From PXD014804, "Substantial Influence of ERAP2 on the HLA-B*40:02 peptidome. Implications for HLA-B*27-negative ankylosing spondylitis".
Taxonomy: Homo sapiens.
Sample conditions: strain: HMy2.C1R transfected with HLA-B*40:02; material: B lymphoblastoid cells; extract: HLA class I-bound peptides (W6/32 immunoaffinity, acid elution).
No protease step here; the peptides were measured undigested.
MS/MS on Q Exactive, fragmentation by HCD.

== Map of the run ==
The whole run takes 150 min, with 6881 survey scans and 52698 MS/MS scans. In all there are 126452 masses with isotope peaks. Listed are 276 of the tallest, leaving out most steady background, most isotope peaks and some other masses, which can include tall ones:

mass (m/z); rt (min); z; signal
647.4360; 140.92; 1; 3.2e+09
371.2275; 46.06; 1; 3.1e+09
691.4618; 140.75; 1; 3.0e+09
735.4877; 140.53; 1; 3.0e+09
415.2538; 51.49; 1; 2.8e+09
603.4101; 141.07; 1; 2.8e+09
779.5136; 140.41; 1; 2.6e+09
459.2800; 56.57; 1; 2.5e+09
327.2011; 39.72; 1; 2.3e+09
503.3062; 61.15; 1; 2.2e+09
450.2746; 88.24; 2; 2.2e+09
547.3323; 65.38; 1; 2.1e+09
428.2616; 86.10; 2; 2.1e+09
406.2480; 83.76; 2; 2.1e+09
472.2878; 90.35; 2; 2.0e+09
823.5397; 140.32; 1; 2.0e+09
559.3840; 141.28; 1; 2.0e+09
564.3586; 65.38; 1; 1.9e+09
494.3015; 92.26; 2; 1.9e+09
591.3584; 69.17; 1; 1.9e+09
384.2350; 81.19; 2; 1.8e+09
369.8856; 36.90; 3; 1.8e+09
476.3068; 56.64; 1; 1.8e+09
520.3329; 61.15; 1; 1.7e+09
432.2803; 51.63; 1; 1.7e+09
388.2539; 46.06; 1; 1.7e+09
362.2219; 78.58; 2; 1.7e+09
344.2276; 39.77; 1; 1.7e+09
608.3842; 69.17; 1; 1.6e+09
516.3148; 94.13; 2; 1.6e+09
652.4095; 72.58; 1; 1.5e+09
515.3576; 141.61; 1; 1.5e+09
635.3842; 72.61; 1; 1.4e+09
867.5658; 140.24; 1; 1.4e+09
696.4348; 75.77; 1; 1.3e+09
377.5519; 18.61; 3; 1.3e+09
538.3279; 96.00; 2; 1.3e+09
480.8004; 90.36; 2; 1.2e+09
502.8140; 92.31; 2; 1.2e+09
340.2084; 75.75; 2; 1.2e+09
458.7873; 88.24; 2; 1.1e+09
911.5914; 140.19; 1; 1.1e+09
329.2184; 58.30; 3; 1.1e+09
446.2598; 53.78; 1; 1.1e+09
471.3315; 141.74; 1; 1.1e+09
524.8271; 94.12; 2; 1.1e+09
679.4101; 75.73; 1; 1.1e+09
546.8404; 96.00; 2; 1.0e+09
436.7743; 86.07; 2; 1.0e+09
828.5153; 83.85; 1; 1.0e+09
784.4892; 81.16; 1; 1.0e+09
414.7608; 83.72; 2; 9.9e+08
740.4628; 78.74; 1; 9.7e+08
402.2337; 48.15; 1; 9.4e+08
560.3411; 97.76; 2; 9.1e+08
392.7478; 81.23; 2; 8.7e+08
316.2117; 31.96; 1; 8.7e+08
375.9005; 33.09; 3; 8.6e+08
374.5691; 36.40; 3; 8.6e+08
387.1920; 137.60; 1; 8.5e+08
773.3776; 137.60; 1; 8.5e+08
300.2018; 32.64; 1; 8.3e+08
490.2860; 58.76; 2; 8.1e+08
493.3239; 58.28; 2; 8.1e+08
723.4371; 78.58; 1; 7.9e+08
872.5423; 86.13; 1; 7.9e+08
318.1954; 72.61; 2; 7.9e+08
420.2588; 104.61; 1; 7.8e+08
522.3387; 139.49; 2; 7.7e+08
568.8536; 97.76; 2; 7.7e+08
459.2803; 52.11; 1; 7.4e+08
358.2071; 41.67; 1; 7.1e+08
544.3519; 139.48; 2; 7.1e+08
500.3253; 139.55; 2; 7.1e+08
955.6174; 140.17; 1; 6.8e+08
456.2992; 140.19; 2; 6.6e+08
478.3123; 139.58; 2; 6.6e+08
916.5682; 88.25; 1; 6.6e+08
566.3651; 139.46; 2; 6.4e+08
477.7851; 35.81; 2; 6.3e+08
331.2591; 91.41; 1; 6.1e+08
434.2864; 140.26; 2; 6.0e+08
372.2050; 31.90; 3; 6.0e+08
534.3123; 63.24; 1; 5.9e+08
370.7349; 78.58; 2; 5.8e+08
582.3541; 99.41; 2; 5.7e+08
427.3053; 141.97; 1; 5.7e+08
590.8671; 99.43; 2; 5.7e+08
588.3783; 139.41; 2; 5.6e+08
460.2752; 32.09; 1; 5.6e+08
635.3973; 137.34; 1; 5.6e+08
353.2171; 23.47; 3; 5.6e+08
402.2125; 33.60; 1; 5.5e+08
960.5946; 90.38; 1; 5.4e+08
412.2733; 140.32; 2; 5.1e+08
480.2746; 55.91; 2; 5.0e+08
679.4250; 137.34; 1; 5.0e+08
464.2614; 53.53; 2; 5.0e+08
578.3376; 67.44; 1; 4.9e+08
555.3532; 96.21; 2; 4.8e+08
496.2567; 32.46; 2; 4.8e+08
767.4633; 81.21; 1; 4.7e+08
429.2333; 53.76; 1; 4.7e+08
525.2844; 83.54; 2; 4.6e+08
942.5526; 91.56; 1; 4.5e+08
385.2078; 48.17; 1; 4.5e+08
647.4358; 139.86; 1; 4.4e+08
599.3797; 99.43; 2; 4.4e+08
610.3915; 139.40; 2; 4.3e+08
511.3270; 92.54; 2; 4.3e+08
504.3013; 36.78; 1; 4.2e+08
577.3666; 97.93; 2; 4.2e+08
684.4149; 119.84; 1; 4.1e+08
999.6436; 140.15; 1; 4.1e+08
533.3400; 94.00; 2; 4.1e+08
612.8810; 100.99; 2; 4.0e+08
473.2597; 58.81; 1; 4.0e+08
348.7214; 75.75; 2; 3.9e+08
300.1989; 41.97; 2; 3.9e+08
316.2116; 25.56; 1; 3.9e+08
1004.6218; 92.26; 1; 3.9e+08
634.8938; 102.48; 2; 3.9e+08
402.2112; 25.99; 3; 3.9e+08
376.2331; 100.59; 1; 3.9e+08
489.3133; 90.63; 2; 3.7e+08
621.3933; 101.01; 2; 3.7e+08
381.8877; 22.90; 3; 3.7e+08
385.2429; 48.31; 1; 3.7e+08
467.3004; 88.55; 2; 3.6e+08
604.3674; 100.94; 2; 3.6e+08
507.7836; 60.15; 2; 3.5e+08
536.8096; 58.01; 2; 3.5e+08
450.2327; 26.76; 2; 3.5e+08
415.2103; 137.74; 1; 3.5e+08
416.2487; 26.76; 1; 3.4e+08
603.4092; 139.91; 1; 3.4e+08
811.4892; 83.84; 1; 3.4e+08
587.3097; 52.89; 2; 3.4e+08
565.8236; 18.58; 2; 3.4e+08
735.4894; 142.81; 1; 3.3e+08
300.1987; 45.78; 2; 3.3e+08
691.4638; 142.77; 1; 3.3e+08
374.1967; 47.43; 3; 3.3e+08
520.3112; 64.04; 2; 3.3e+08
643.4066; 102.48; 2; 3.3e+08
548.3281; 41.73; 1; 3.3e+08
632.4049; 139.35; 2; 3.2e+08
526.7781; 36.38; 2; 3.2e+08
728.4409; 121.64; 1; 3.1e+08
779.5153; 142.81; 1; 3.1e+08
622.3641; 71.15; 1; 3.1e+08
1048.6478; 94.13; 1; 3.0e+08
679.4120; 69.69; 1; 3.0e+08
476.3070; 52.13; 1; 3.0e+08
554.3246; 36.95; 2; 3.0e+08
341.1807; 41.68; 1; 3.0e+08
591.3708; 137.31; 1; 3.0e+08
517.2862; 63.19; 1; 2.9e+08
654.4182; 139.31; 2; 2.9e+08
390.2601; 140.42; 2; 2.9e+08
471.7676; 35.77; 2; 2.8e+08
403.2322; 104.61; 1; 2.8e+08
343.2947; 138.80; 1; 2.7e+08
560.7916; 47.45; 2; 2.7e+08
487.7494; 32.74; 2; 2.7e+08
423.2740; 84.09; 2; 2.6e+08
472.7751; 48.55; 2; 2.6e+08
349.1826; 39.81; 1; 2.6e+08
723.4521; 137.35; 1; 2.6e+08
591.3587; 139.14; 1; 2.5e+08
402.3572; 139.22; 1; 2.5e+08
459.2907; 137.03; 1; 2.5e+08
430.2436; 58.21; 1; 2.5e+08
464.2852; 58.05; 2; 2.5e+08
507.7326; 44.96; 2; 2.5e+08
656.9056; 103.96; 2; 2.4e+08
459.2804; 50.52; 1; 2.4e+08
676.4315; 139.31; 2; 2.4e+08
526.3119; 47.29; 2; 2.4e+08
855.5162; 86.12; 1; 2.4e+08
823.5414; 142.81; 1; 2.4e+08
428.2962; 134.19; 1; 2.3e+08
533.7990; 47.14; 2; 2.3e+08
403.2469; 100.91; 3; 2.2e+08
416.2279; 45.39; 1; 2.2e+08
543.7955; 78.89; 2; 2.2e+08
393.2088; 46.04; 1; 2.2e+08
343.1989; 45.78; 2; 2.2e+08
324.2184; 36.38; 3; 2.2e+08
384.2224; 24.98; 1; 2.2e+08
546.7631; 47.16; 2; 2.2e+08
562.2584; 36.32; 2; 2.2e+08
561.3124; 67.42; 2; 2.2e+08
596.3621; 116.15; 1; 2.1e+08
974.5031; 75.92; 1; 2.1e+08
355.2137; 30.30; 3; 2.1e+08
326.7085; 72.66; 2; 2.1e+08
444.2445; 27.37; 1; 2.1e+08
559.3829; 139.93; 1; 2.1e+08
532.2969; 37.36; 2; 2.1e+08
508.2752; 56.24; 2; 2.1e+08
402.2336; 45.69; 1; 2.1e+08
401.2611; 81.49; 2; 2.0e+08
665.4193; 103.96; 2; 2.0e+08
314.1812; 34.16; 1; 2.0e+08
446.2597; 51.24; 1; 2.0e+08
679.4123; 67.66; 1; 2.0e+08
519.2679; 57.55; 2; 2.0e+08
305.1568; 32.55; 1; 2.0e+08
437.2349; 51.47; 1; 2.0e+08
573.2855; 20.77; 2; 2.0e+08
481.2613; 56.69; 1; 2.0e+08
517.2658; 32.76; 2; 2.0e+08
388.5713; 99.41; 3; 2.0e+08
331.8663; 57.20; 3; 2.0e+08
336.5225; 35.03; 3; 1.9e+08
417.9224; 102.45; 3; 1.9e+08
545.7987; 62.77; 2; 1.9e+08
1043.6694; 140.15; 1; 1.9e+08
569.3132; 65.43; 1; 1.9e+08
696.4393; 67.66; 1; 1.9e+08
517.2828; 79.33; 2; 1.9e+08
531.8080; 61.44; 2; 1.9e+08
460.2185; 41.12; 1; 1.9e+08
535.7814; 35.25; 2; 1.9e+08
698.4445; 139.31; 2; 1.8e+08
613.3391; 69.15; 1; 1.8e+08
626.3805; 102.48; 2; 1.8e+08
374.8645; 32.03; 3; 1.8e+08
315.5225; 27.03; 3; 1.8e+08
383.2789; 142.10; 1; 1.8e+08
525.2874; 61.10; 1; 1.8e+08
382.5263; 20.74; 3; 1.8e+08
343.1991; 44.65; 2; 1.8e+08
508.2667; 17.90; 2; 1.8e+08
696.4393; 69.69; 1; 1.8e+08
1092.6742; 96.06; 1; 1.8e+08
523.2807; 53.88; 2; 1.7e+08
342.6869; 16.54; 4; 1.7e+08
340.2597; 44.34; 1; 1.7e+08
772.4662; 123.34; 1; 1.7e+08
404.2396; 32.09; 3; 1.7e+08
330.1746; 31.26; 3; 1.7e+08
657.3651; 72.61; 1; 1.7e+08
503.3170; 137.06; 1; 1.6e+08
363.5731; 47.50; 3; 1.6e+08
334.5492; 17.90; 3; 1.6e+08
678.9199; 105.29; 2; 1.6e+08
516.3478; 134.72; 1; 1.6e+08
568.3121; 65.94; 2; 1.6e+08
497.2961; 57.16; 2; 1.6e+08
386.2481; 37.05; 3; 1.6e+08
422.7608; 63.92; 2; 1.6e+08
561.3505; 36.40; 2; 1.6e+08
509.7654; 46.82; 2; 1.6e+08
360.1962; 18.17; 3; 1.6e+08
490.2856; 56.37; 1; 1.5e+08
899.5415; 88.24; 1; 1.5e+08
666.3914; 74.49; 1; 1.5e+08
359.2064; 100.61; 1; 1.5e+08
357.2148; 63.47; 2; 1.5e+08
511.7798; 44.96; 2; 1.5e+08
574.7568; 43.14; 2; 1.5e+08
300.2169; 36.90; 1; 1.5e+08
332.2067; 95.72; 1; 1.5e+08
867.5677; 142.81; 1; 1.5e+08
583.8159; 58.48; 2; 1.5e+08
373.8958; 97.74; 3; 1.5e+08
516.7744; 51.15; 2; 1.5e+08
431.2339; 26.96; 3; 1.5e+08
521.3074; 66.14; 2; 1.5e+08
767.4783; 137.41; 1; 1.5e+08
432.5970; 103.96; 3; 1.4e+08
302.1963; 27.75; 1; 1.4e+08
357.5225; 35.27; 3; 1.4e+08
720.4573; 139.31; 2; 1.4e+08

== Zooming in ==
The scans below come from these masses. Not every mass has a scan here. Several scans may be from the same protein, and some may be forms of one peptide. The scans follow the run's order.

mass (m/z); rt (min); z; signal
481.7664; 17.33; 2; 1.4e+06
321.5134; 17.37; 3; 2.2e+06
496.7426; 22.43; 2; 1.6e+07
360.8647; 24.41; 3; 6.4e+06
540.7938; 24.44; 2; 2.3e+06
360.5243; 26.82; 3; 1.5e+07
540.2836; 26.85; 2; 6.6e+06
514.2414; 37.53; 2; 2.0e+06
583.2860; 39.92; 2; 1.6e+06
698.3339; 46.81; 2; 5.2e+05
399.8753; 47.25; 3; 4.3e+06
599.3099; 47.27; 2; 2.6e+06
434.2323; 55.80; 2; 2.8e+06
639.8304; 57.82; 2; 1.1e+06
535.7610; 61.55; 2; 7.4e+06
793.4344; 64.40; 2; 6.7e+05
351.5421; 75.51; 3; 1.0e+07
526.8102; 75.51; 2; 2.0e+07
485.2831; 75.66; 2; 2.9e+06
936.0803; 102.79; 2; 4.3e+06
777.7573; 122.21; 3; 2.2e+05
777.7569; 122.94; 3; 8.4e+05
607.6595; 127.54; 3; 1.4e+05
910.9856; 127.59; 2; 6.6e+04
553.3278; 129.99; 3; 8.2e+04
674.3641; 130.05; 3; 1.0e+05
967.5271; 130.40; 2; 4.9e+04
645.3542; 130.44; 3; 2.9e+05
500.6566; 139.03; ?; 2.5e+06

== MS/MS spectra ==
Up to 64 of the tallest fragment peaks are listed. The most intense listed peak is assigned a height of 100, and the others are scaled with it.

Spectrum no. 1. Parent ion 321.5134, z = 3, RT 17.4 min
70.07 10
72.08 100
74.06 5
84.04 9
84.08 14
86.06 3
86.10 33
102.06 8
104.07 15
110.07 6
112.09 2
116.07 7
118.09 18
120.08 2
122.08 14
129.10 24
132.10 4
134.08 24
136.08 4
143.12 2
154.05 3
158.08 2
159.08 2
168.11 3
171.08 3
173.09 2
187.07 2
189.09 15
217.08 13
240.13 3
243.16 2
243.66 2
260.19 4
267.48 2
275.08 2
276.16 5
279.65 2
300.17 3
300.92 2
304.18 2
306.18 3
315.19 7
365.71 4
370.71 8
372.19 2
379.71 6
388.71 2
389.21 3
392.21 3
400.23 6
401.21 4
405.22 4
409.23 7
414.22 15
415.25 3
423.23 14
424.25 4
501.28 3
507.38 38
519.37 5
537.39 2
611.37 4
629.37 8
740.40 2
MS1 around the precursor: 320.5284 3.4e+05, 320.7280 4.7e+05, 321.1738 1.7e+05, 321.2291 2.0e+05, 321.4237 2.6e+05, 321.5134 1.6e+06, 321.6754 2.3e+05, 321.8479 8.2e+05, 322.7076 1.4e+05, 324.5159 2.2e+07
Top hit: SEKGRVTSV
Conf.: fairly high, 95%
Other candidates: none close
Explained peaks: 72.08 V immonium, 118.09 y(1), 414.22 b(8)-H2O²⁺, 189.09 a(2), 84.08 K-NH3 immonium, 423.23 b(8)²⁺, 217.08 b(2), 84.04 E-H2O immonium, 370.71 b(7)-H2O²⁺, 102.06 E immonium, 379.71 b(7)²⁺, 74.06 T immonium, 173.09 b(3)²⁺, 279.65 b(5)²⁺, 740.40 b(7)-H2O, 112.09 R-NH3 immonium

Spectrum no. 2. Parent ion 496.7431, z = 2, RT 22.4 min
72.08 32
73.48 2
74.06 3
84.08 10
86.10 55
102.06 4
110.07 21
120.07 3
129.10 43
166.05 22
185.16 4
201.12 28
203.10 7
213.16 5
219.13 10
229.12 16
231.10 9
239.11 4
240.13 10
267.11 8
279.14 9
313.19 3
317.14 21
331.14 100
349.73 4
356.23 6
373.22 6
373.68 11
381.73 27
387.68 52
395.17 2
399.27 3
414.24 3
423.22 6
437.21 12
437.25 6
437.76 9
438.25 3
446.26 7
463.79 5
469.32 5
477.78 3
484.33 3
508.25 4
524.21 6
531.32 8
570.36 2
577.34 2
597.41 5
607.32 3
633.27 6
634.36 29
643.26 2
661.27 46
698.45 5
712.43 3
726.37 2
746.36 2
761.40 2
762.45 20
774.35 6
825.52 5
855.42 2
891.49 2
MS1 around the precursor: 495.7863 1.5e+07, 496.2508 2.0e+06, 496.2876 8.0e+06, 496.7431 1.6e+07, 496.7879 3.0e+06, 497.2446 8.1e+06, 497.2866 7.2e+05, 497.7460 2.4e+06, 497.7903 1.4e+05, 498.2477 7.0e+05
Top hit: HEAEGHIVT
Conf.: high, 99%
Other candidates: none close
Explained peaks: 331.14 b(6)²⁺, 86.10 L/I immonium, 387.68 b(7)²⁺, 661.27 b(6), 72.08 V immonium, 201.12 y(2)-H2O, 110.07 H immonium, 437.21 b(8)²⁺, 219.13 y(2), 267.11 b(2), 524.21 b(5), 774.35 b(7), 633.27 a(6), 213.16 internal IV, 102.06 y(1)-H2O, 185.16 internal IV-CO, 239.11 a(2), 74.06 T immonium, 120.07 y(1), 855.42 y(8), 395.17 internal AEGH, 643.26 b(6)-H2O

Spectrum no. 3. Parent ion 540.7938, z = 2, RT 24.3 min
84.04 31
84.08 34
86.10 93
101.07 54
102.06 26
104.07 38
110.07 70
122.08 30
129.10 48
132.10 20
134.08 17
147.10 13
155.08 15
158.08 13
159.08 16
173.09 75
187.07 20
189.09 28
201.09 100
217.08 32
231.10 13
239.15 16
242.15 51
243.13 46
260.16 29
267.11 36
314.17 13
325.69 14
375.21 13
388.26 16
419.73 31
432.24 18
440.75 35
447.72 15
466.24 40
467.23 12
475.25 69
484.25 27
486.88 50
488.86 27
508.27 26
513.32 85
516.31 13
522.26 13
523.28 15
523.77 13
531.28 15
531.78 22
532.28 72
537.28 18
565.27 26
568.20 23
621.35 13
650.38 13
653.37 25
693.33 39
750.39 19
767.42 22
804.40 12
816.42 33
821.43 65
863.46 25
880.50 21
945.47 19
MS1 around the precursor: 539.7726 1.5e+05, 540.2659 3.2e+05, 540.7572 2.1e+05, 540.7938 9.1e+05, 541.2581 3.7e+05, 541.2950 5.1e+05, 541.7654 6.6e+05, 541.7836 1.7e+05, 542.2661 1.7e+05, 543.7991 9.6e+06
Top hit: AELNHQKQL
Conf.: high, 99%
Other candidates: none close
Explained peaks: 201.09 b(2), 86.10 L/I immonium, 173.09 a(2), 532.28 p-NH3²⁺, 110.07 H immonium, 475.25 b(8)²⁺, 821.43 b(7), 101.07 Q immonium, 242.15 y(2)-H2O, 243.13 y(2)-NH3, 466.24 b(8)-H2O²⁺, 693.33 b(6), 440.75 y(7)²⁺, 84.08 K-NH3 immonium, 84.04 E-H2O immonium, 260.16 y(2), 102.06 E immonium, 565.27 b(5), 653.37 y(5), 767.42 y(6), 880.50 y(7), 132.10 y(1), 750.39 y(6)-NH3, 432.24 y(7)-NH3²⁺, 537.28 a(5), 388.26 y(3), 314.17 b(3), 516.31 y(4), 804.40 b(7)-NH3

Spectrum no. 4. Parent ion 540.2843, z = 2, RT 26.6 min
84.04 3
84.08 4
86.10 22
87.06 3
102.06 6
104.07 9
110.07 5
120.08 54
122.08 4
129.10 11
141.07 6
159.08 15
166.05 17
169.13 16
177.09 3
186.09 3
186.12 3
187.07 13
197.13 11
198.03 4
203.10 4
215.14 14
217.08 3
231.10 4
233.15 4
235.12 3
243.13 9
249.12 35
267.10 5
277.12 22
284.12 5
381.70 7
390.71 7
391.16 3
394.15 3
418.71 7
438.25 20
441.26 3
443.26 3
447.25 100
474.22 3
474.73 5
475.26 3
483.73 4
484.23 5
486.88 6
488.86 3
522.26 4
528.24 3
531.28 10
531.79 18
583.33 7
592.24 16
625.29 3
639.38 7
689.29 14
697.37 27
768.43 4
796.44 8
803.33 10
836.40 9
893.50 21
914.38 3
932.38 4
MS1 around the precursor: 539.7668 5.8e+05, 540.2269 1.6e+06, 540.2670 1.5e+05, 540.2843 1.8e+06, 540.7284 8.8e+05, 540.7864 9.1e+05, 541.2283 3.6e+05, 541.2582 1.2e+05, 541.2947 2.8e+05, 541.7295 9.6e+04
Top hit: GEPVNGRHTL
Conf.: high, 99%
Other candidates: none close
Explained peaks: 447.25 y(8)²⁺, 697.37 y(6), 86.10 L/I immonium, 893.50 y(8), 438.25 y(8)-H2O²⁺, 169.13 internal PV-CO, 159.08 a(2), 215.14 y(2)-H2O, 187.07 b(2), 197.13 internal PV, 531.28 p-H2O²⁺, 796.44 y(7), 583.33 y(5), 102.06 E immonium, 284.12 b(3), 110.07 H immonium, 233.15 y(2), 87.06 N immonium, 84.04 E-H2O immonium
Probable co-eluting peptide: FENPHTSTM[+15.9949] (2+, m/z 540.23): 166.05 y(1), 267.10 y(2), 277.12 b(2), 391.16 b(3), 592.24 y(5), 689.29 y(6), 803.33 y(7), 932.38 y(8)

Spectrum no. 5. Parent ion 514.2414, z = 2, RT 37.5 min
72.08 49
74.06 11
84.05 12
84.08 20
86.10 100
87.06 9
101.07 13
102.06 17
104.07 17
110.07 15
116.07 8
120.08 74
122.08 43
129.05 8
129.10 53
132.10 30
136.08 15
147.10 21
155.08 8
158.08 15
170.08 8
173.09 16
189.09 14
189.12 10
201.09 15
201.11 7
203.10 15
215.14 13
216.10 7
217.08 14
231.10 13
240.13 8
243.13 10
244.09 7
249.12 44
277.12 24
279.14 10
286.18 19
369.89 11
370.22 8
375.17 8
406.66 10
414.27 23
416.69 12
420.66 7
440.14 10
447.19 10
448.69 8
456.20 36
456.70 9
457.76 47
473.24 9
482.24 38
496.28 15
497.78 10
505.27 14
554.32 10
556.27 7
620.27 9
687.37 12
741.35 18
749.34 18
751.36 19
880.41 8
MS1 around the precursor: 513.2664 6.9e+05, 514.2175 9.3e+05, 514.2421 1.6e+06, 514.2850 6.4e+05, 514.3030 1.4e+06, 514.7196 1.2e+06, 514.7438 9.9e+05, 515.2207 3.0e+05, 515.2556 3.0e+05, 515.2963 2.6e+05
Top hit: FEKTNEM[+15.9949]L
Conf.: fairly high, 95%
Other candidates: none close
Explained peaks: 86.10 L/I immonium, 120.08 F immonium, 249.12 a(2), 482.24 p-CH4SO²⁺, 132.10 y(1), 277.12 b(2), 84.08 K-NH3 immonium, 751.36 y(6), 749.34 b(6), 102.06 E immonium, 215.14 y(2)-CH4SO, 687.37 y(6)-CH4SO, 84.05 E-H2O immonium, 74.06 T immonium, 279.14 y(2), 473.24 internal EKTN, 87.06 N immonium, 448.69 b(7)²⁺, 375.17 b(6)²⁺, 880.41 y(7)

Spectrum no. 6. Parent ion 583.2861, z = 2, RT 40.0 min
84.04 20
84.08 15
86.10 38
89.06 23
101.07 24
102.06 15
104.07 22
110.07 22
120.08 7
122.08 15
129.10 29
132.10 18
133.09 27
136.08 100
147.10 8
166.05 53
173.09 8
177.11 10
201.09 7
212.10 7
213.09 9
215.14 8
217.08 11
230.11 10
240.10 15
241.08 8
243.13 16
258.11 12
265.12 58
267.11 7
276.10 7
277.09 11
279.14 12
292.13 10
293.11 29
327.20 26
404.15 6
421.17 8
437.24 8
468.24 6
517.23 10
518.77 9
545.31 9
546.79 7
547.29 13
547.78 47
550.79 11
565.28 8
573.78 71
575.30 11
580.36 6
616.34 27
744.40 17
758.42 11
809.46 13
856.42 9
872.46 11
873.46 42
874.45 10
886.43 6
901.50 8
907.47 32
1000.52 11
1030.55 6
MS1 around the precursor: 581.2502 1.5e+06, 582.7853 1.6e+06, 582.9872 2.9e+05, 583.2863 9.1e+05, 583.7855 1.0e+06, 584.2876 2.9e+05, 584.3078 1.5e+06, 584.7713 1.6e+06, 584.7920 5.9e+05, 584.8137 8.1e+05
Top hit: YEPRVINQM[+15.9949]
Conf.: high, 98%
Other candidates: none close
Explained peaks: 136.08 Y immonium, 265.12 a(2), 166.05 y(1), 873.46 y(7), 86.10 L/I immonium, 293.11 b(2), 327.20 internal VIN, 101.07 Q immonium, 84.04 E-H2O immonium, 102.06 E immonium, 809.46 y(7)-CH4SO, 872.46 b(7), 277.09 y(2)-NH3, 758.42 b(6), 1000.52 b(8), 230.11 y(2)-CH4SO, 437.24 y(7)²⁺, 276.10 y(2)-H2O, 580.36 internal PRVIN

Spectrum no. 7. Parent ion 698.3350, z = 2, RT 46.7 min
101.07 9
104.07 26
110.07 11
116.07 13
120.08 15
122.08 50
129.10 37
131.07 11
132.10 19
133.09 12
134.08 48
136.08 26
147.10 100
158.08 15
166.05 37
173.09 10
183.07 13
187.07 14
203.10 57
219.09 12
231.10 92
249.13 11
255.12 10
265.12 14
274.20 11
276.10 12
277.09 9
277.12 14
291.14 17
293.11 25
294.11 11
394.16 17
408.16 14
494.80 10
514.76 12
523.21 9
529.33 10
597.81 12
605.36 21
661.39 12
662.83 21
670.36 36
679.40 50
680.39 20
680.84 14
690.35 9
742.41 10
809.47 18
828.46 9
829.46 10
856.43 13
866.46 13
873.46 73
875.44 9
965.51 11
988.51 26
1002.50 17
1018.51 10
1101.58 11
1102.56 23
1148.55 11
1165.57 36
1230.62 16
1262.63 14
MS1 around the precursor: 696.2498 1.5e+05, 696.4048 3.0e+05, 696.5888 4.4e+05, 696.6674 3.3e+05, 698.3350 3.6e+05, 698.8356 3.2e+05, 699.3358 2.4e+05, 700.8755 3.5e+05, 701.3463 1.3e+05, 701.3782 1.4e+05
Against scan 6, the neutral mass is about 230.10 Da heavier. Shared peaks include that scan's y(1) and y(7). Moved by the same mass: scan 6's b(2) to 523.21 (b(4) here), b(6) to 988.51 (b(8) here), b(7) to 1102.56 (b(9) here), b(8) to 1230.62 (b(10) here).
Top hit: TEYEPRVINQM[+15.9949]
Conf.: high, 99%
Other candidates: none close
Explained peaks: 231.10 b(2), 873.46 y(7), 203.10 a(2), 166.05 y(1), 1165.57 y(9), 988.51 b(8), 136.08 Y immonium, 1102.56 b(9), 809.47 y(7)-CH4SO, 1002.50 y(8), 394.16 b(3), 1230.62 b(10), 408.16 y(3), 856.43 y(7)-NH3, 276.10 y(2)-H2O, 294.11 y(2), 1101.58 y(9)-CH4SO, 1148.55 y(9)-NH3, 101.07 Q immonium, 277.09 y(2)-NH3, 523.21 b(4)

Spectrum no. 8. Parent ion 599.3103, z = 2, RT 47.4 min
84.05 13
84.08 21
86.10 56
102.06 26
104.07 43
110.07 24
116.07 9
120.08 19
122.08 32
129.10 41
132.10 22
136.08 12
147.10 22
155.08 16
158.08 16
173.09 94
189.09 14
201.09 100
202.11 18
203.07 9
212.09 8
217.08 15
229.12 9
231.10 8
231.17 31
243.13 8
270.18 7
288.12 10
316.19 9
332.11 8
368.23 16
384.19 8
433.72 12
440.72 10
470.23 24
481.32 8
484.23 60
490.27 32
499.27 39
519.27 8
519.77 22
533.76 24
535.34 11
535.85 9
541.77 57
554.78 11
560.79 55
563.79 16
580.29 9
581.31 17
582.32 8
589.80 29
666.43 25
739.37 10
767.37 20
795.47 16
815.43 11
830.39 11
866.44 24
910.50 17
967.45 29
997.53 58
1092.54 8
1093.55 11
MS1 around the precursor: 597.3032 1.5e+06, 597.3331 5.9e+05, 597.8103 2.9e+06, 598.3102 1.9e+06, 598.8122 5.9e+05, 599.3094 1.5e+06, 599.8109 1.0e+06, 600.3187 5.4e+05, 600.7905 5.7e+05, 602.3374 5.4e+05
Top hit: AESDEGKLHVL
Conf.: high, 99%
Other candidates: none close
Explained peaks: 201.09 b(2), 173.09 a(2), 484.23 b(9)²⁺, 997.53 y(9), 86.10 L/I immonium, 499.27 y(9)²⁺, 231.17 y(2), 967.45 b(9), 102.06 E immonium, 666.43 y(6), 110.07 H immonium, 533.76 b(10)²⁺, 132.10 y(1), 84.08 K-NH3 immonium, 910.50 y(8), 795.47 y(7), 563.79 y(10)²⁺, 368.23 y(3), 217.08 internal ES, 189.09 internal ES-CO, 84.05 E-H2O immonium, 554.78 y(10)-H2O²⁺, 830.39 b(8), 288.12 b(3), 203.07 internal SD, 481.32 y(4), 332.11 internal ESD

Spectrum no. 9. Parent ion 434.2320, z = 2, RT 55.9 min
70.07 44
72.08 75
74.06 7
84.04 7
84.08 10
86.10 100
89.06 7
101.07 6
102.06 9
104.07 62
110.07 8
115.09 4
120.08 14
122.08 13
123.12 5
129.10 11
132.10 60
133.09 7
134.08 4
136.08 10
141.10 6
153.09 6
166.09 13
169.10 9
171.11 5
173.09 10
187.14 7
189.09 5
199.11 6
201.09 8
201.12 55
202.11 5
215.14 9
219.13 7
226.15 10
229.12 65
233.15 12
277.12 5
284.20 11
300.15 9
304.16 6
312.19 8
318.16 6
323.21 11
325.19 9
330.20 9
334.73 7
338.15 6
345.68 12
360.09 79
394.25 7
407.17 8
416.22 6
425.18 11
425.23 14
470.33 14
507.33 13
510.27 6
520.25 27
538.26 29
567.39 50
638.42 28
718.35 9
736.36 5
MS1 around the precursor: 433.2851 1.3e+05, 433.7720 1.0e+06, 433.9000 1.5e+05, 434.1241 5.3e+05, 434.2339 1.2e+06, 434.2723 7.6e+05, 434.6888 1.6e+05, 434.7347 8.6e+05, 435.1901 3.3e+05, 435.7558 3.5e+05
Top hit: AEHSLPTL
Conf.: high, 99%
Other candidates: none close
Explained peaks: 86.10 L/I immonium, 132.10 y(1), 70.07 P immonium, 538.26 b(5), 520.25 b(5)-H2O, 425.23 p-H2O²⁺, 233.15 y(2), 425.18 b(4), 173.09 a(2), 102.06 E immonium, 325.19 y(6)-H2O²⁺, 215.14 y(2)-H2O, 718.35 b(7)-H2O, 330.20 y(3), 407.17 b(4)-H2O, 110.07 H immonium, 201.09 b(2), 312.19 y(3)-H2O, 84.04 E-H2O immonium, 74.06 T immonium, 318.16 b(6)²⁺, 338.15 b(3), 510.27 a(5), 736.36 b(7)
Probable co-eluting peptide: VEAPPKIL (2+, m/z 433.77): 229.12 b(2), 300.15 b(3), 470.33 y(4), 567.39 y(5), 638.42 y(6)

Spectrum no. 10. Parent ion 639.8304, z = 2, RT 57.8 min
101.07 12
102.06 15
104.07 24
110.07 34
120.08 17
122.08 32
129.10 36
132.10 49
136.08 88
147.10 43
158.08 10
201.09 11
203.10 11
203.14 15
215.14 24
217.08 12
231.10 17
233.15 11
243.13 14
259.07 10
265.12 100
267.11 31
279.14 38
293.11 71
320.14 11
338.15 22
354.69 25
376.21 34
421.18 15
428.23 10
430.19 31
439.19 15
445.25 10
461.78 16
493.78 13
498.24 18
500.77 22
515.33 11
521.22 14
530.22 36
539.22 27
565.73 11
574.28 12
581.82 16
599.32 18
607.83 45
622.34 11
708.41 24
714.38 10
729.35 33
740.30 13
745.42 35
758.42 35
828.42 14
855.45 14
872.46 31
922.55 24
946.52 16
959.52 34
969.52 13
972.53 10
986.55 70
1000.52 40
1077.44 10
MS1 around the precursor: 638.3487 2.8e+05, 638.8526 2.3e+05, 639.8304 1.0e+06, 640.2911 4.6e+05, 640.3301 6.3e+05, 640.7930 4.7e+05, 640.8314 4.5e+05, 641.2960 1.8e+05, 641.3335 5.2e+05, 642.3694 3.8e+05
Relative to scan 6, the neutral mass is about 113.09 Da heavier. Recurring here: scan 6's b(2), b(6), b(7) and b(8). Shifted by that mass, divided by the ion's charge: that scan's y(1) to 279.14 (y(2) here), y(7) to 986.55 (y(8) here), y(7)²⁺ to 493.78 (y(8)²⁺ here).
Top hit: YEPRVINQM[+15.9949]L
Conf.: high, 99%
Other candidates: none close
Explained peaks: 265.12 a(2), 136.08 Y immonium, 293.11 b(2), 986.55 y(8), 132.10 y(1), 607.83 p-CH4SO²⁺, 1000.52 b(8), 279.14 y(2), 758.42 b(6), 872.46 b(7), 922.55 y(8)-CH4SO, 708.41 internal PRVINQ, 215.14 y(2)-CH4SO, 500.77 b(8)²⁺, 461.78 y(8)-CH4SO²⁺, 102.06 E immonium, 493.78 y(8)²⁺, 969.52 y(8)-NH3, 574.28 b(9)²⁺, 101.07 Q immonium, 445.25 y(7)²⁺, 972.53 a(8)

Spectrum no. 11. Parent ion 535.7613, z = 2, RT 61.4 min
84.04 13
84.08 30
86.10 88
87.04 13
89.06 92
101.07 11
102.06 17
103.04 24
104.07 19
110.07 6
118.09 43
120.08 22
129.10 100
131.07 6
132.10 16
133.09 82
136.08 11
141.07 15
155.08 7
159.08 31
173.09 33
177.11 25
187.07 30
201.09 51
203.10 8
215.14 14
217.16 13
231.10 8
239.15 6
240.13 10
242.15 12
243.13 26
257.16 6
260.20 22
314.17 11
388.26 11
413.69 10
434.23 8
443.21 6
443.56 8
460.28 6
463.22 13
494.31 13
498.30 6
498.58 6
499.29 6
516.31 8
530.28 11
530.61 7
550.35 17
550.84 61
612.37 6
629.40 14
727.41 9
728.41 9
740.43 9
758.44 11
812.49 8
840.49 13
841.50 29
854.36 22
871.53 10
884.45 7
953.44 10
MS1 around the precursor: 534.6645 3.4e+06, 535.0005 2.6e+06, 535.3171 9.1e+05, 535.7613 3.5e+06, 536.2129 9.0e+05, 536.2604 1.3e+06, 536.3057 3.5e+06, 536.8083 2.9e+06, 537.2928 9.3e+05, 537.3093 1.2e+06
Top hit: DAEAGGGGAAPVV
Conf.: low, 40%
Other candidates: TAFDNFSAVV (very low, 15%)
Another sequence also explains some of the peaks.
Explained peaks (first sequence): 118.09 y(1), 159.08 a(2), 187.07 b(2), 854.36 b(11), 102.06 E immonium, 84.04 E-H2O immonium, 217.16 y(2), 953.44 b(12), 884.45 y(11)
Probable co-eluting peptide: AELELQKQL (2+, m/z 536.31): 132.10 y(1), 201.09 b(2), 314.17 b(3), 388.26 y(3), 443.21 b(4), 516.31 y(4), 629.40 y(5), 758.44 y(6), 871.53 y(7)

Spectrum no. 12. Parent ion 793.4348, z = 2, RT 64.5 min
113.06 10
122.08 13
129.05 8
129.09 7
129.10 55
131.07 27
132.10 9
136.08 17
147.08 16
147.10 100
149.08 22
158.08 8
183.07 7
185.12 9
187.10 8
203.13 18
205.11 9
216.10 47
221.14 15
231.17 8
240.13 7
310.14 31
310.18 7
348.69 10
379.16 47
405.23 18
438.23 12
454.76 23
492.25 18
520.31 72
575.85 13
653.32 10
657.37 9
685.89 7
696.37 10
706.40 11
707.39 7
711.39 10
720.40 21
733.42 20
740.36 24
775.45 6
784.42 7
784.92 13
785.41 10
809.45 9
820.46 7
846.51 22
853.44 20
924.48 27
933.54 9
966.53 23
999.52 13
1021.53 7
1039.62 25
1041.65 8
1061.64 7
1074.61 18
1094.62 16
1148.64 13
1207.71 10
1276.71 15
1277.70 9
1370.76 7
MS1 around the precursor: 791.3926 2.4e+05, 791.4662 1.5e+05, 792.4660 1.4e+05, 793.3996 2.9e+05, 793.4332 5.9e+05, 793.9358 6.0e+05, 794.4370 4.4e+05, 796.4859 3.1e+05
Top hit: SQYLKLLSSQKYQ
Conf.: high, 99%
Other candidates: none close
Explained peaks: 216.10 b(2), 379.16 b(3), 310.14 y(2), 740.36 y(6), 966.53 y(8), 846.51 b(7), 720.40 b(12)²⁺, 853.44 y(7), 733.42 b(6), 492.25 b(4), 136.08 Y immonium, 1094.62 y(9), 147.08 y(1), 1148.64 b(10), 784.92 p-NH3²⁺, 438.23 y(3), 711.39 b(12)-H2O²⁺, 653.32 y(5), 1207.71 y(10), 933.54 b(8), 1370.76 y(11), 784.42 p-H2O²⁺, 685.89 y(11)²⁺

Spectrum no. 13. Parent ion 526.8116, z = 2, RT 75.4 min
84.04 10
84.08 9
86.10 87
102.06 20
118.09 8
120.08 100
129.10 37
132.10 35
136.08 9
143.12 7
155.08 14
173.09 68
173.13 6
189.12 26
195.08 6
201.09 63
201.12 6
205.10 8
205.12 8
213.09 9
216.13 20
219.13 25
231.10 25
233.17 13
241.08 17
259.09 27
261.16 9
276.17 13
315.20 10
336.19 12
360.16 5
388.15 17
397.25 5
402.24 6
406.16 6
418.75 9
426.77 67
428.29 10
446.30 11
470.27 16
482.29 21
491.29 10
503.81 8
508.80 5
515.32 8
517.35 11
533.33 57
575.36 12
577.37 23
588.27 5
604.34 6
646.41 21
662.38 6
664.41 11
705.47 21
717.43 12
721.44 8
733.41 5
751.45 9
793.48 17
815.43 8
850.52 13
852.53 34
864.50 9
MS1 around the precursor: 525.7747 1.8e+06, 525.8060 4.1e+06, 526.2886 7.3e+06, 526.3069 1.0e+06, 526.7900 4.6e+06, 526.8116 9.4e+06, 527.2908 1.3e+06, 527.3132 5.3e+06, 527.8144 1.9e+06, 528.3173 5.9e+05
Top hit: AEFKKIFGL
Conf.: high, 99%
Other candidates: none close
Explained peaks: 120.08 F immonium, 86.10 L/I immonium, 173.09 a(2), 426.77 y(7)²⁺, 201.09 b(2), 132.10 y(1), 852.53 y(7), 189.12 y(2), 577.37 y(5), 482.29 y(8)-H2O²⁺, 705.47 y(6), 102.06 E immonium, 233.17 internal IF-CO, 276.17 internal FK, 336.19 y(3), 717.43 b(6), 517.35 internal FKKI, 491.29 y(8)²⁺, 84.04 E-H2O immonium, 84.08 K-NH3 immonium, 864.50 b(7), 261.16 internal IF, 205.10 internal FG, 604.34 b(5)
Probable co-eluting peptide: EEFLSKVSI (2+, m/z 526.29): 219.13 y(2), 259.09 b(2), 406.16 b(3), 446.30 y(4), 533.33 y(5), 646.41 y(6), 793.48 y(7)

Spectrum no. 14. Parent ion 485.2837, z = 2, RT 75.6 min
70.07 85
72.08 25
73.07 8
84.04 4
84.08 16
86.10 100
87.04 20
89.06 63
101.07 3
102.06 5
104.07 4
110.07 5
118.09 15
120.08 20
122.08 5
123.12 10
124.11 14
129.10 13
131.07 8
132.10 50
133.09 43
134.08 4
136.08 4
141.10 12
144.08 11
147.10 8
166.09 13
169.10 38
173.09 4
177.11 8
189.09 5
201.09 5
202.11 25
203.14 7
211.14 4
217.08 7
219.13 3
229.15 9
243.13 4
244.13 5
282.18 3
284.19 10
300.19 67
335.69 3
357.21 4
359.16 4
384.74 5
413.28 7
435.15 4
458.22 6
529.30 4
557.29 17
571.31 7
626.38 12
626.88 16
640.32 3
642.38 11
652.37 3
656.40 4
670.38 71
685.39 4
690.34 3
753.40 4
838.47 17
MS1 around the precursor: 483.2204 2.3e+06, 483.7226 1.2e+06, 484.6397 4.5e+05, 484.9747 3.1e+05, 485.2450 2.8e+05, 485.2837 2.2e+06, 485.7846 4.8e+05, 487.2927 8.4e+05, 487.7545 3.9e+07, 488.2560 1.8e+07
Top hit: KDDVVLPAL
Conf.: high, 99%
Other candidates: none close
Explained peaks: 86.10 L/I immonium, 70.07 P immonium, 670.38 b(6), 300.19 y(3), 132.10 y(1), 169.10 internal PA, 72.08 V immonium, 557.29 b(5), 838.47 b(8), 84.08 K-NH3 immonium, 141.10 internal PA-CO, 642.38 a(6), 203.14 y(2), 413.28 y(4), 458.22 b(4), 244.13 b(2), 529.30 a(5), 211.14 internal LP, 359.16 b(3), 335.69 b(6)²⁺, 652.37 b(6)-H2O, 282.18 y(3)-H2O

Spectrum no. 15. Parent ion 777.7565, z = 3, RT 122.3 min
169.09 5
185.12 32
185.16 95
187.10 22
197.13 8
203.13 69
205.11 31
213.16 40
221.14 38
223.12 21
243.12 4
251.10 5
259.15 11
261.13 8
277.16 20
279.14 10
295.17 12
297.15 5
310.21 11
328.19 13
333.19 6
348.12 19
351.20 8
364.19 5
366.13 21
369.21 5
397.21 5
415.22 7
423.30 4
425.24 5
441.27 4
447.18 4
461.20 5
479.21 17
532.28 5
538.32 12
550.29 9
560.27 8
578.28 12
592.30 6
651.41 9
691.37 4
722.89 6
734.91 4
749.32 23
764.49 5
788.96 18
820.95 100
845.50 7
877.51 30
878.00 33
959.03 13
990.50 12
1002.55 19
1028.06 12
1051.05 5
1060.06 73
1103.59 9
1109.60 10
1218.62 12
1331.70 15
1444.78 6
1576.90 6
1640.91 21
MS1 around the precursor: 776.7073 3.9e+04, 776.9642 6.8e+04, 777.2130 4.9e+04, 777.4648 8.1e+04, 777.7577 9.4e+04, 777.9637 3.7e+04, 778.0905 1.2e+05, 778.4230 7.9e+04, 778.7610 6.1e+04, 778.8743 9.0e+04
Top hit: IVDSYLPVILDIIKGEM[+15.9949]SRPG
Conf.: high, 98%
Other candidates: none close
Explained peaks: 820.95 y(15)²⁺, 185.16 a(2), 1060.06 y(19)²⁺, 213.16 b(2), 749.32 y(7), 366.13 internal DSY, 1640.91 y(15), 1002.55 y(18)²⁺, 348.12 internal DSY-H2O, 788.96 y(15)-CH4SO²⁺, 479.21 internal DSYL, 1331.70 y(12), 328.19 b(3), 959.03 y(17)²⁺, 990.50 y(9), 578.28 b(5), 1028.06 y(19)-CH4SO²⁺, 1218.62 y(11), 538.32 internal PVILD, 310.21 internal LPV, 1109.60 y(20)²⁺, 550.29 a(5), 1103.59 y(10), 651.41 internal PVILDI, 197.13 internal PV, 560.27 b(5)-H2O, 415.22 b(4), 1576.90 y(15)-CH4SO, 722.89 y(13)²⁺, 1444.78 y(13), 364.19 internal SYL, 1051.05 y(19)-H2O²⁺, 397.21 b(4)-H2O, 251.10 internal SY, 441.27 internal VILD, 691.37 b(6)

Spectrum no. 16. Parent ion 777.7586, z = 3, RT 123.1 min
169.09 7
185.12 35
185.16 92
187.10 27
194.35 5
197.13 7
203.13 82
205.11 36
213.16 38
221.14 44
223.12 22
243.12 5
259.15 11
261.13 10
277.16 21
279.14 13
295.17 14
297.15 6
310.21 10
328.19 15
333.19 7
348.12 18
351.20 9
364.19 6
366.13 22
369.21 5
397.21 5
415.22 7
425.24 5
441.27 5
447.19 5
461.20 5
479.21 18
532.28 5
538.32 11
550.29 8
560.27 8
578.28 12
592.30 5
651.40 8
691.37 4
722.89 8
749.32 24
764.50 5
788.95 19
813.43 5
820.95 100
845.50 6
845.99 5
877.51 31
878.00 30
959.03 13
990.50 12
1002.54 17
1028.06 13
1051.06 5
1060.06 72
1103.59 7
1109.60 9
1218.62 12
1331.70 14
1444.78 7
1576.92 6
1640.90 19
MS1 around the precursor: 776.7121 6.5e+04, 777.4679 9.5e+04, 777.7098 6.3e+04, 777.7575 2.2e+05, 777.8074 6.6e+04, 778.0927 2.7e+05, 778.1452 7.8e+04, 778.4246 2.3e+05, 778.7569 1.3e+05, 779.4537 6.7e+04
Same precursor as scan 15. Shared peaks include that scan's y(13), y(13)²⁺, y(15), y(15)²⁺, y(17)²⁺, y(18)²⁺, y(19)²⁺ and y(20)²⁺.
Top hit: IVDSYLPVILDIIKGEM[+15.9949]SRPG
Conf.: high, 98%
Other candidates: none close
Explained peaks: 820.95 y(15)²⁺, 185.16 a(2), 1060.06 y(19)²⁺, 213.16 b(2), 749.32 y(7), 366.13 internal DSY, 1640.90 y(15), 788.95 y(15)-CH4SO²⁺, 348.12 internal DSY-H2O, 479.21 internal DSYL, 1002.54 y(18)²⁺, 328.19 b(3), 1331.70 y(12), 959.03 y(17)²⁺, 1028.06 y(19)-CH4SO²⁺, 1218.62 y(11), 990.50 y(9), 578.28 b(5), 538.32 internal PVILD, 310.21 internal LPV, 1109.60 y(20)²⁺, 550.29 a(5), 722.89 y(13)²⁺, 651.40 internal PVILDI, 560.27 b(5)-H2O, 1103.59 y(10), 1444.78 y(13), 197.13 internal PV, 415.22 b(4), 364.19 internal SYL, 1051.06 y(19)-H2O²⁺, 441.27 internal VILD, 397.21 b(4)-H2O, 691.37 b(6)

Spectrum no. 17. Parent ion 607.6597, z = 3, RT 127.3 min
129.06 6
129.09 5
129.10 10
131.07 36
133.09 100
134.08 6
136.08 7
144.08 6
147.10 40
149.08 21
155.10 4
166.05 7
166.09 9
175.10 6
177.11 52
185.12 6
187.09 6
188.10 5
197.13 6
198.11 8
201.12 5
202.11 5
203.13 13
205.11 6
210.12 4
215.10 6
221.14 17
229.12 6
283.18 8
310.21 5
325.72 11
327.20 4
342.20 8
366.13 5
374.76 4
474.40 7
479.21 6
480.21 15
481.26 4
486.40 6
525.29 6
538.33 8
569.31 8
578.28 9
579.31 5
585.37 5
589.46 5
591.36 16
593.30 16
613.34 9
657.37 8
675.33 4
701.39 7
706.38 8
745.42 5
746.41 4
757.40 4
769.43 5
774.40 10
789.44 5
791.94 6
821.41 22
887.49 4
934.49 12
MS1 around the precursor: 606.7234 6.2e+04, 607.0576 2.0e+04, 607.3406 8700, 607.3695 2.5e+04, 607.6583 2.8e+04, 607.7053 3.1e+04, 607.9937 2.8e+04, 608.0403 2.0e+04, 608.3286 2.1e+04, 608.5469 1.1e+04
Compared with scan 15, the neutral mass is about 510.29 Da lighter. Shifted by that mass: scan 15's y(9) to 480.21 (y(4) here), y(10) to 593.30 (y(5) here), y(12) to 821.41 (y(7) here), y(13) to 934.49 (y(8) here).
Top hit: VDSYLPVILDIIKGEM[+15.9949]
Conf.: high, 99%
Other candidates: none close
Explained peaks: 821.41 y(7), 593.30 y(5), 480.21 y(4), 934.49 y(8), 774.40 b(7), 578.28 b(5), 613.34 y(11)-H2O²⁺, 706.38 y(6), 136.08 Y immonium, 166.05 y(1), 215.10 b(2), 887.49 b(8), 675.33 b(6), 746.41 a(7)

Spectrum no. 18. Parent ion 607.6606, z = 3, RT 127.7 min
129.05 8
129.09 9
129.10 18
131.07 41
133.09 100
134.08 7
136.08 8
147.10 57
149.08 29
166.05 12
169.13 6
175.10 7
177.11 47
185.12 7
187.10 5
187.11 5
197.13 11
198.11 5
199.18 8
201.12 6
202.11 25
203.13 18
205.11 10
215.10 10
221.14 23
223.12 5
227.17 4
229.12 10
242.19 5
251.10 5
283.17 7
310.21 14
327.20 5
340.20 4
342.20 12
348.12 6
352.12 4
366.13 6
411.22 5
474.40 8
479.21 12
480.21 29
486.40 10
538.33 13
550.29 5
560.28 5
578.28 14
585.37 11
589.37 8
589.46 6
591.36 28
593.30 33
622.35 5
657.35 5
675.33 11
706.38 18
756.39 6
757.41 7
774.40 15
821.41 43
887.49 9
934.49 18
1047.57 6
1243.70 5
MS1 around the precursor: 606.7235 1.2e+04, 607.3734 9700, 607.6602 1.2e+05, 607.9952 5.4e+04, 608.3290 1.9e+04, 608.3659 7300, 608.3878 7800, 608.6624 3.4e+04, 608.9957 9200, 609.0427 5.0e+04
The same precursor as scan 17 and at about the same time. Shared peaks include scan 17's b(7), b(8), y(1), y(4), y(5), y(6), y(7) and y(8).
Top hit: VDSYLPVILDIIKGEM[+15.9949]
Conf.: high, 99%
Other candidates: none close
Explained peaks: 821.41 y(7), 593.30 y(5), 480.21 y(4), 934.49 y(8), 706.38 y(6), 774.40 b(7), 578.28 b(5), 310.21 internal LPV, 538.33 internal PVILD, 479.21 internal DSYL, 166.05 y(1), 342.20 internal ILD, 675.33 b(6), 215.10 b(2), 887.49 b(8), 136.08 Y immonium, 757.41 y(7)-CH4SO, 366.13 internal DSY, 1047.57 y(9), 756.39 b(7)-H2O, 348.12 internal DSY-H2O, 622.35 y(11)²⁺, 560.28 b(5)-H2O, 187.11 a(2), 1243.70 y(11), 550.29 a(5), 352.12 y(3)

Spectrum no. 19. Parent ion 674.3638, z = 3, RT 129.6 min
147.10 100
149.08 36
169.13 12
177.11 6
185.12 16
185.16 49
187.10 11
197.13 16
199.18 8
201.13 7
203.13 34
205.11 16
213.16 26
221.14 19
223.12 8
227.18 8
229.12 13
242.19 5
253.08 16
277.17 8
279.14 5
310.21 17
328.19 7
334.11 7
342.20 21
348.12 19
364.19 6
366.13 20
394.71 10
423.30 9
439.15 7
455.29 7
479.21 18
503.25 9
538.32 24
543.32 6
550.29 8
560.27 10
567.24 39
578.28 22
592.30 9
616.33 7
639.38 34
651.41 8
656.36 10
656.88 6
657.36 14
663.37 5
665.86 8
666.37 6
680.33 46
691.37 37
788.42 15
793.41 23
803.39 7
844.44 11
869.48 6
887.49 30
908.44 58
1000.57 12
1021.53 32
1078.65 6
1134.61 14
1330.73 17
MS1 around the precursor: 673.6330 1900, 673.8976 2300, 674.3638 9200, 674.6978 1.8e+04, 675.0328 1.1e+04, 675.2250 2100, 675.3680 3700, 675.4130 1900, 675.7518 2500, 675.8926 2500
Against scan 18, this peptide measures about 200.11 Da heavier. Moved by the same mass: scan 18's y(4) to 680.33 (y(6) here), y(5) to 793.41 (y(7) here), y(7) to 1021.53 (y(9) here), y(8) to 1134.61 (y(10) here).
Top hit: IVDSYLPVILDIIKGEM[+15.9949]S
Conf.: fairly high, 90%
Other candidates: none close
Explained peaks: 908.44 y(8), 185.16 a(2), 680.33 y(6), 567.24 y(5), 691.37 b(6), 1021.53 y(9), 887.49 b(8), 213.16 b(2), 538.32 internal PVILD, 793.41 y(7), 578.28 b(5), 342.20 internal ILD, 366.13 internal DSY, 348.12 internal DSY-H2O, 479.21 internal DSYL, 1330.73 y(12), 310.21 internal LPV, 197.13 internal PV, 253.08 y(2), 788.42 b(7), 1134.61 y(10), 657.36 y(12)-NH3²⁺, 229.12 internal LD, 1000.57 b(9), 169.13 internal PV-CO, 844.44 y(8)-CH4SO, 560.27 b(5)-H2O, 503.25 y(5)-CH4SO, 423.30 internal LPVI, 550.29 a(5), 651.41 internal PVILDI, 199.18 internal IL-CO, 227.18 internal IL, 201.13 internal LD-CO, 328.19 b(3), 455.29 internal ILDI, 616.33 y(6)-CH4SO, 439.15 y(4), 334.11 internal GEM[+15.9949], 364.19 internal SYL, 869.48 b(8)-H2O, 242.19 internal IK, 663.37 a(6)

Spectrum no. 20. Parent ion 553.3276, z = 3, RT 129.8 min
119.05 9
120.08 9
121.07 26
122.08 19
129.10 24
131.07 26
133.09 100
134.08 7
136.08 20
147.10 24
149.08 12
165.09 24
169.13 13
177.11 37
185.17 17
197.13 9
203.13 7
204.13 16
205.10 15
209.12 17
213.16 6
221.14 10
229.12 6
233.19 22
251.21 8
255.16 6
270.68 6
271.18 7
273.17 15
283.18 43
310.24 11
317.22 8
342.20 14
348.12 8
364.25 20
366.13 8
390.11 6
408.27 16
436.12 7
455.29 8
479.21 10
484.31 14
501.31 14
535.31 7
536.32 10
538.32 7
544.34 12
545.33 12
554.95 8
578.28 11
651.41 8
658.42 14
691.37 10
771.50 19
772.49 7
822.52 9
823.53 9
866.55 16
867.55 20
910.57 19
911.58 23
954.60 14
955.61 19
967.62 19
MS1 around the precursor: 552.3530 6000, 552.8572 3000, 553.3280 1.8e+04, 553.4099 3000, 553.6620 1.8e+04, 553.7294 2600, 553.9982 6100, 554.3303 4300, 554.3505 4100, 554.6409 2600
Compared with scan 19, this peptide measures about 363.11 Da lighter. Shared peaks include scan 19's b(2), b(5) and b(6). Shifted by that mass: that scan's y(5) to 204.13 (y(2) here), y(6) to 317.22 (y(3) here), y(8) to 545.33 (y(5) here), y(9) to 658.42 (y(6) here), y(10) to 771.50 (y(7) here).
Top hit: IVDSYLPVILDIIKG
Conf.: fairly high, 90%
Other candidates: none close
Explained peaks: 136.08 Y immonium, 967.62 y(9), 771.50 y(7), 185.17 a(2), 204.13 y(2), 273.17 y(5)²⁺, 484.31 y(9)²⁺, 658.42 y(6), 545.33 y(5), 578.28 b(5), 691.37 b(6), 317.22 y(3), 213.16 b(2)

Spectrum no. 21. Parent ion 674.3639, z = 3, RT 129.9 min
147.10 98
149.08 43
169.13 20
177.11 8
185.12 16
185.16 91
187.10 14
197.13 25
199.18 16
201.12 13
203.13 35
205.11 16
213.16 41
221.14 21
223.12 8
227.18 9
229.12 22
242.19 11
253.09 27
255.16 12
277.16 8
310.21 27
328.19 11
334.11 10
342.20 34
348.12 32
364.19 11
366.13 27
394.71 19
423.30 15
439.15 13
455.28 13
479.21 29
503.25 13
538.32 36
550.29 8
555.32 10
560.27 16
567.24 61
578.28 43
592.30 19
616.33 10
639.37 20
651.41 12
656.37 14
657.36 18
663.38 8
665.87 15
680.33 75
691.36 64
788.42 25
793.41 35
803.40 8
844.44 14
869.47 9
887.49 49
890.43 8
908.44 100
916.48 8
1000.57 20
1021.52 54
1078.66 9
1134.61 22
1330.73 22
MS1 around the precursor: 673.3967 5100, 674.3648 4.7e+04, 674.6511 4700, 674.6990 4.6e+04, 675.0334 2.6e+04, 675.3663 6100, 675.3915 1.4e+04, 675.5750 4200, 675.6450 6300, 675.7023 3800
Same precursor as scan 19 and at about the same time. Recurring here: scan 19's y(4), y(5), y(6), y(7), y(8), y(9), y(10) and y(12).
Top hit: IVDSYLPVILDIIKGEM[+15.9949]S
Conf.: fairly high, 90%
Other candidates: none close
Explained peaks: 908.44 y(8), 185.16 a(2), 680.33 y(6), 691.36 b(6), 567.24 y(5), 1021.52 y(9), 887.49 b(8), 578.28 b(5), 213.16 b(2), 538.32 internal PVILD, 793.41 y(7), 342.20 internal ILD, 348.12 internal DSY-H2O, 479.21 internal DSYL, 253.09 y(2), 310.21 internal LPV, 366.13 internal DSY, 788.42 b(7), 197.13 internal PV, 1134.61 y(10), 229.12 internal LD, 1330.73 y(12), 1000.57 b(9), 169.13 internal PV-CO, 657.36 y(12)-NH3²⁺, 199.18 internal IL-CO, 560.27 b(5)-H2O, 423.30 internal LPVI, 665.87 y(12)²⁺, 844.44 y(8)-CH4SO, 201.12 internal LD-CO, 455.28 internal ILDI, 503.25 y(5)-CH4SO, 439.15 y(4), 651.41 internal PVILDI, 328.19 b(3), 242.19 internal IK, 364.19 internal SYL, 616.33 y(6)-CH4SO, 334.11 internal GEM[+15.9949], 227.18 internal IL, 869.47 b(8)-H2O, 890.43 y(8)-H2O, 663.38 a(6)

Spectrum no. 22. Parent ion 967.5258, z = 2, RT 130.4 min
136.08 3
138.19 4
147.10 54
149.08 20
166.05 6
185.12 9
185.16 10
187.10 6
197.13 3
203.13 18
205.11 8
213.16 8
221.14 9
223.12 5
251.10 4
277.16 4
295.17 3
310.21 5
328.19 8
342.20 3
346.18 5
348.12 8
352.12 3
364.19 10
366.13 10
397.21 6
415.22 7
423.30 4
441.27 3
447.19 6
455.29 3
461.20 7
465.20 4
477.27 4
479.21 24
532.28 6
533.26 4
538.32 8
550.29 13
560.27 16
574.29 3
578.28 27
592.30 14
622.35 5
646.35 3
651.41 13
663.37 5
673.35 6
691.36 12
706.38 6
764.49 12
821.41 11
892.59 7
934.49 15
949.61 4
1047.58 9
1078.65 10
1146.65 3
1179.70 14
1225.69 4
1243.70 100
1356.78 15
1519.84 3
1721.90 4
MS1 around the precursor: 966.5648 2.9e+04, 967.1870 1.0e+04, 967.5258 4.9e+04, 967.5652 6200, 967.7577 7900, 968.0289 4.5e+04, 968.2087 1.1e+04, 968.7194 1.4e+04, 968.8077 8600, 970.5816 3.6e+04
Compared with scan 19, the neutral mass is about 87.03 Da lighter. Shared peaks include that scan's b(2), b(3), b(5) and b(6). Moved by the same mass: that scan's y(2) to 166.05 (y(1) here), y(4) to 352.12 (y(3) here), y(7) to 706.38 (y(6) here), y(8) to 821.41 (y(7) here), y(9) to 934.49 (y(8) here).
Top hit: IVDSYLPVILDIIKGEM[+15.9949]
Conf.: fairly high, 90%
Other candidates: none close
Explained peaks: 1243.70 y(11), 578.28 b(5), 479.21 internal DSYL, 560.27 b(5)-H2O, 1356.78 y(12), 934.49 y(8), 1179.70 y(11)-CH4SO, 550.29 a(5), 651.41 internal PVILDI, 691.36 b(6), 821.41 y(7), 364.19 internal SYL, 366.13 internal DSY, 185.16 a(2), 1047.58 y(9), 328.19 b(3), 348.12 internal DSY-H2O, 213.16 b(2), 538.32 internal PVILD, 415.22 b(4), 706.38 y(6), 397.21 b(4)-H2O, 166.05 y(1), 673.35 b(6)-H2O, 663.37 a(6), 346.18 internal SYL-H2O, 622.35 y(11)²⁺, 310.21 internal LPV, 1721.90 y(15), 465.20 internal VDSY, 1225.69 y(11)-H2O, 423.30 internal LPVI, 251.10 internal SY, 455.29 internal ILDI, 1146.65 y(10), 136.08 Y immonium, 1519.84 y(13), 352.12 y(3), 441.27 internal VILD, 342.20 internal ILD, 197.13 internal PV

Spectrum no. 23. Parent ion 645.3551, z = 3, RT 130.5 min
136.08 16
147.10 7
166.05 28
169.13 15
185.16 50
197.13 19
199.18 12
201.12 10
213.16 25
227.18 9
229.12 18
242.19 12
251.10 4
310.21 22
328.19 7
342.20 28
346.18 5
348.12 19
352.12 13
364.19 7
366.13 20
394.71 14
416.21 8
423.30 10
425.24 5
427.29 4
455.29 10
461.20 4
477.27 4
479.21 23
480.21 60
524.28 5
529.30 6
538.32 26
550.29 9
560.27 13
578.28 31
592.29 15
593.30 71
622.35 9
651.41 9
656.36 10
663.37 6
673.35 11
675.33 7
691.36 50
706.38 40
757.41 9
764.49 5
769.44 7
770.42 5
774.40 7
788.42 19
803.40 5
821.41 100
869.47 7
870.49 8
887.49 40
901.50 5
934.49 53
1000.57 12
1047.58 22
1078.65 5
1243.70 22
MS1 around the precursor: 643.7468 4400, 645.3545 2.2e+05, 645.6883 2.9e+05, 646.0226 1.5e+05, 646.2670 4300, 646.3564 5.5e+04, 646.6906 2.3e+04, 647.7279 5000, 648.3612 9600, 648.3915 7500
Same neutral mass as scan 22, at another charge and at about the same time. Shared peaks include that scan's y(1), y(3), y(6), y(7), y(8), y(9), y(11) and y(11)²⁺.
Top hit: IVDSYLPVILDIIKGEM[+15.9949]
Conf.: high, 99%
Other candidates: none close
Explained peaks: 821.41 y(7), 593.30 y(5), 480.21 y(4), 934.49 y(8), 185.16 a(2), 691.36 b(6), 887.49 b(8), 706.38 y(6), 578.28 b(5), 342.20 internal ILD, 166.05 y(1), 538.32 internal PVILD, 213.16 b(2), 479.21 internal DSYL, 1243.70 y(11), 310.21 internal LPV, 1047.58 y(9), 366.13 internal DSY, 788.42 b(7), 348.12 internal DSY-H2O, 197.13 internal PV, 229.12 internal LD, 136.08 Y immonium, 169.13 internal PV-CO, 560.27 b(5)-H2O, 352.12 y(3), 199.18 internal IL-CO, 1000.57 b(9), 242.19 internal IK, 673.35 b(6)-H2O, 455.29 internal ILDI, 201.12 internal LD-CO, 423.30 internal LPVI, 757.41 y(7)-CH4SO, 227.18 internal IL, 651.41 internal PVILDI, 622.35 y(11)²⁺, 550.29 a(5), 870.49 y(8)-CH4SO, 416.21 y(4)-CH4SO, 364.19 internal SYL, 328.19 b(3), 869.47 b(8)-H2O, 663.37 a(6), 529.30 y(5)-CH4SO, 346.18 internal SYL-H2O, 803.40 y(7)-H2O, 251.10 internal SY

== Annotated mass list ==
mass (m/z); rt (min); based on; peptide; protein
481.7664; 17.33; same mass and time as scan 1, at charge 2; SEKGRVTSV; LRIF1
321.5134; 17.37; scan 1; SEKGRVTSV; LRIF1
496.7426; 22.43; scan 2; HEAEGHIVT; SNRPD3
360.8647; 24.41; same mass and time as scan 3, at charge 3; AELNHQKQL; PSAP
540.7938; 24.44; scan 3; AELNHQKQL; PSAP
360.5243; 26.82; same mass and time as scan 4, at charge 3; GEPVNGRHTL; ECE1
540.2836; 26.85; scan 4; GEPVNGRHTL; ECE1
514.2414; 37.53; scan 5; FEKTNEM[+15.9949]L; KXD1
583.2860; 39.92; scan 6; YEPRVINQM[+15.9949]; TAF9B (or a close relative)
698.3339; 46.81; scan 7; TEYEPRVINQM[+15.9949]; TAF9B (or a close relative)
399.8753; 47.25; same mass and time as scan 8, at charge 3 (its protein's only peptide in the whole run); AESDEGKLHVL; NCBP1 (rests on one peptide)
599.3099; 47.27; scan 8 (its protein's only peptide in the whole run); AESDEGKLHVL; NCBP1 (rests on one peptide)
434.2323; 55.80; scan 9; AEHSLPTL; ECE1
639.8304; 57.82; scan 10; YEPRVINQM[+15.9949]L; TAF9B (or a close relative)
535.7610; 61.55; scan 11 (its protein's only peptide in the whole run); DAEAGGGGAAPVV (only a guess); CEP170B, if the peptide is right (rests on one peptide)
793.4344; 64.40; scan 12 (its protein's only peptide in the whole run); SQYLKLLSSQKYQ; CTSA (rests on one peptide)
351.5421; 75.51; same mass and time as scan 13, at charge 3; AEFKKIFGL; LRIF1
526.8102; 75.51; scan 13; AEFKKIFGL; LRIF1
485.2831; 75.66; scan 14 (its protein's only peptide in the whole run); KDDVVLPAL; TBC1D15 (rests on one peptide)
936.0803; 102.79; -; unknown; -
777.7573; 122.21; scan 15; IVDSYLPVILDIIKGEM[+15.9949]SRPG; PSAP
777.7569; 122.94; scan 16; IVDSYLPVILDIIKGEM[+15.9949]SRPG; PSAP
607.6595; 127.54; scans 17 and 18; VDSYLPVILDIIKGEM[+15.9949]; PSAP
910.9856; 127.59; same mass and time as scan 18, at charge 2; VDSYLPVILDIIKGEM[+15.9949]; PSAP
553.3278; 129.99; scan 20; IVDSYLPVILDIIKG; PSAP
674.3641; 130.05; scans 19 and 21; IVDSYLPVILDIIKGEM[+15.9949]S; PSAP
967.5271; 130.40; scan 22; IVDSYLPVILDIIKGEM[+15.9949]; PSAP
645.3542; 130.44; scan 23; IVDSYLPVILDIIKGEM[+15.9949]; PSAP
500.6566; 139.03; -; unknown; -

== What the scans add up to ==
- Scans 1 and 13: 2 peptides of Ligand-dependent nuclear receptor-interacting factor 1 (LRIF1, Q5T3J3). These scans cover residues 115-123 and 568-576 of its 769 residues.
- Scans 3, 15, 16, 17, 18, 19, 20, 21, 22 and 23: 6 peptides of Prosaposin (PSAP, P07602). These scans cover residues 109-129 and 146-154 of its 524 residues.
- Scans 4 and 9: 2 peptides of Endothelin-converting enzyme 1 (ECE1, P42892). These scans cover residues 656-665 and 691-698 of its 770 residues.
- Scans 6, 7 and 10: 3 peptides of Transcription initiation factor TFIID subunit 9B (TAF9B, Q9HBM6). These scans cover residues 29-40 of its 251 residues. Each could also come from a close relative.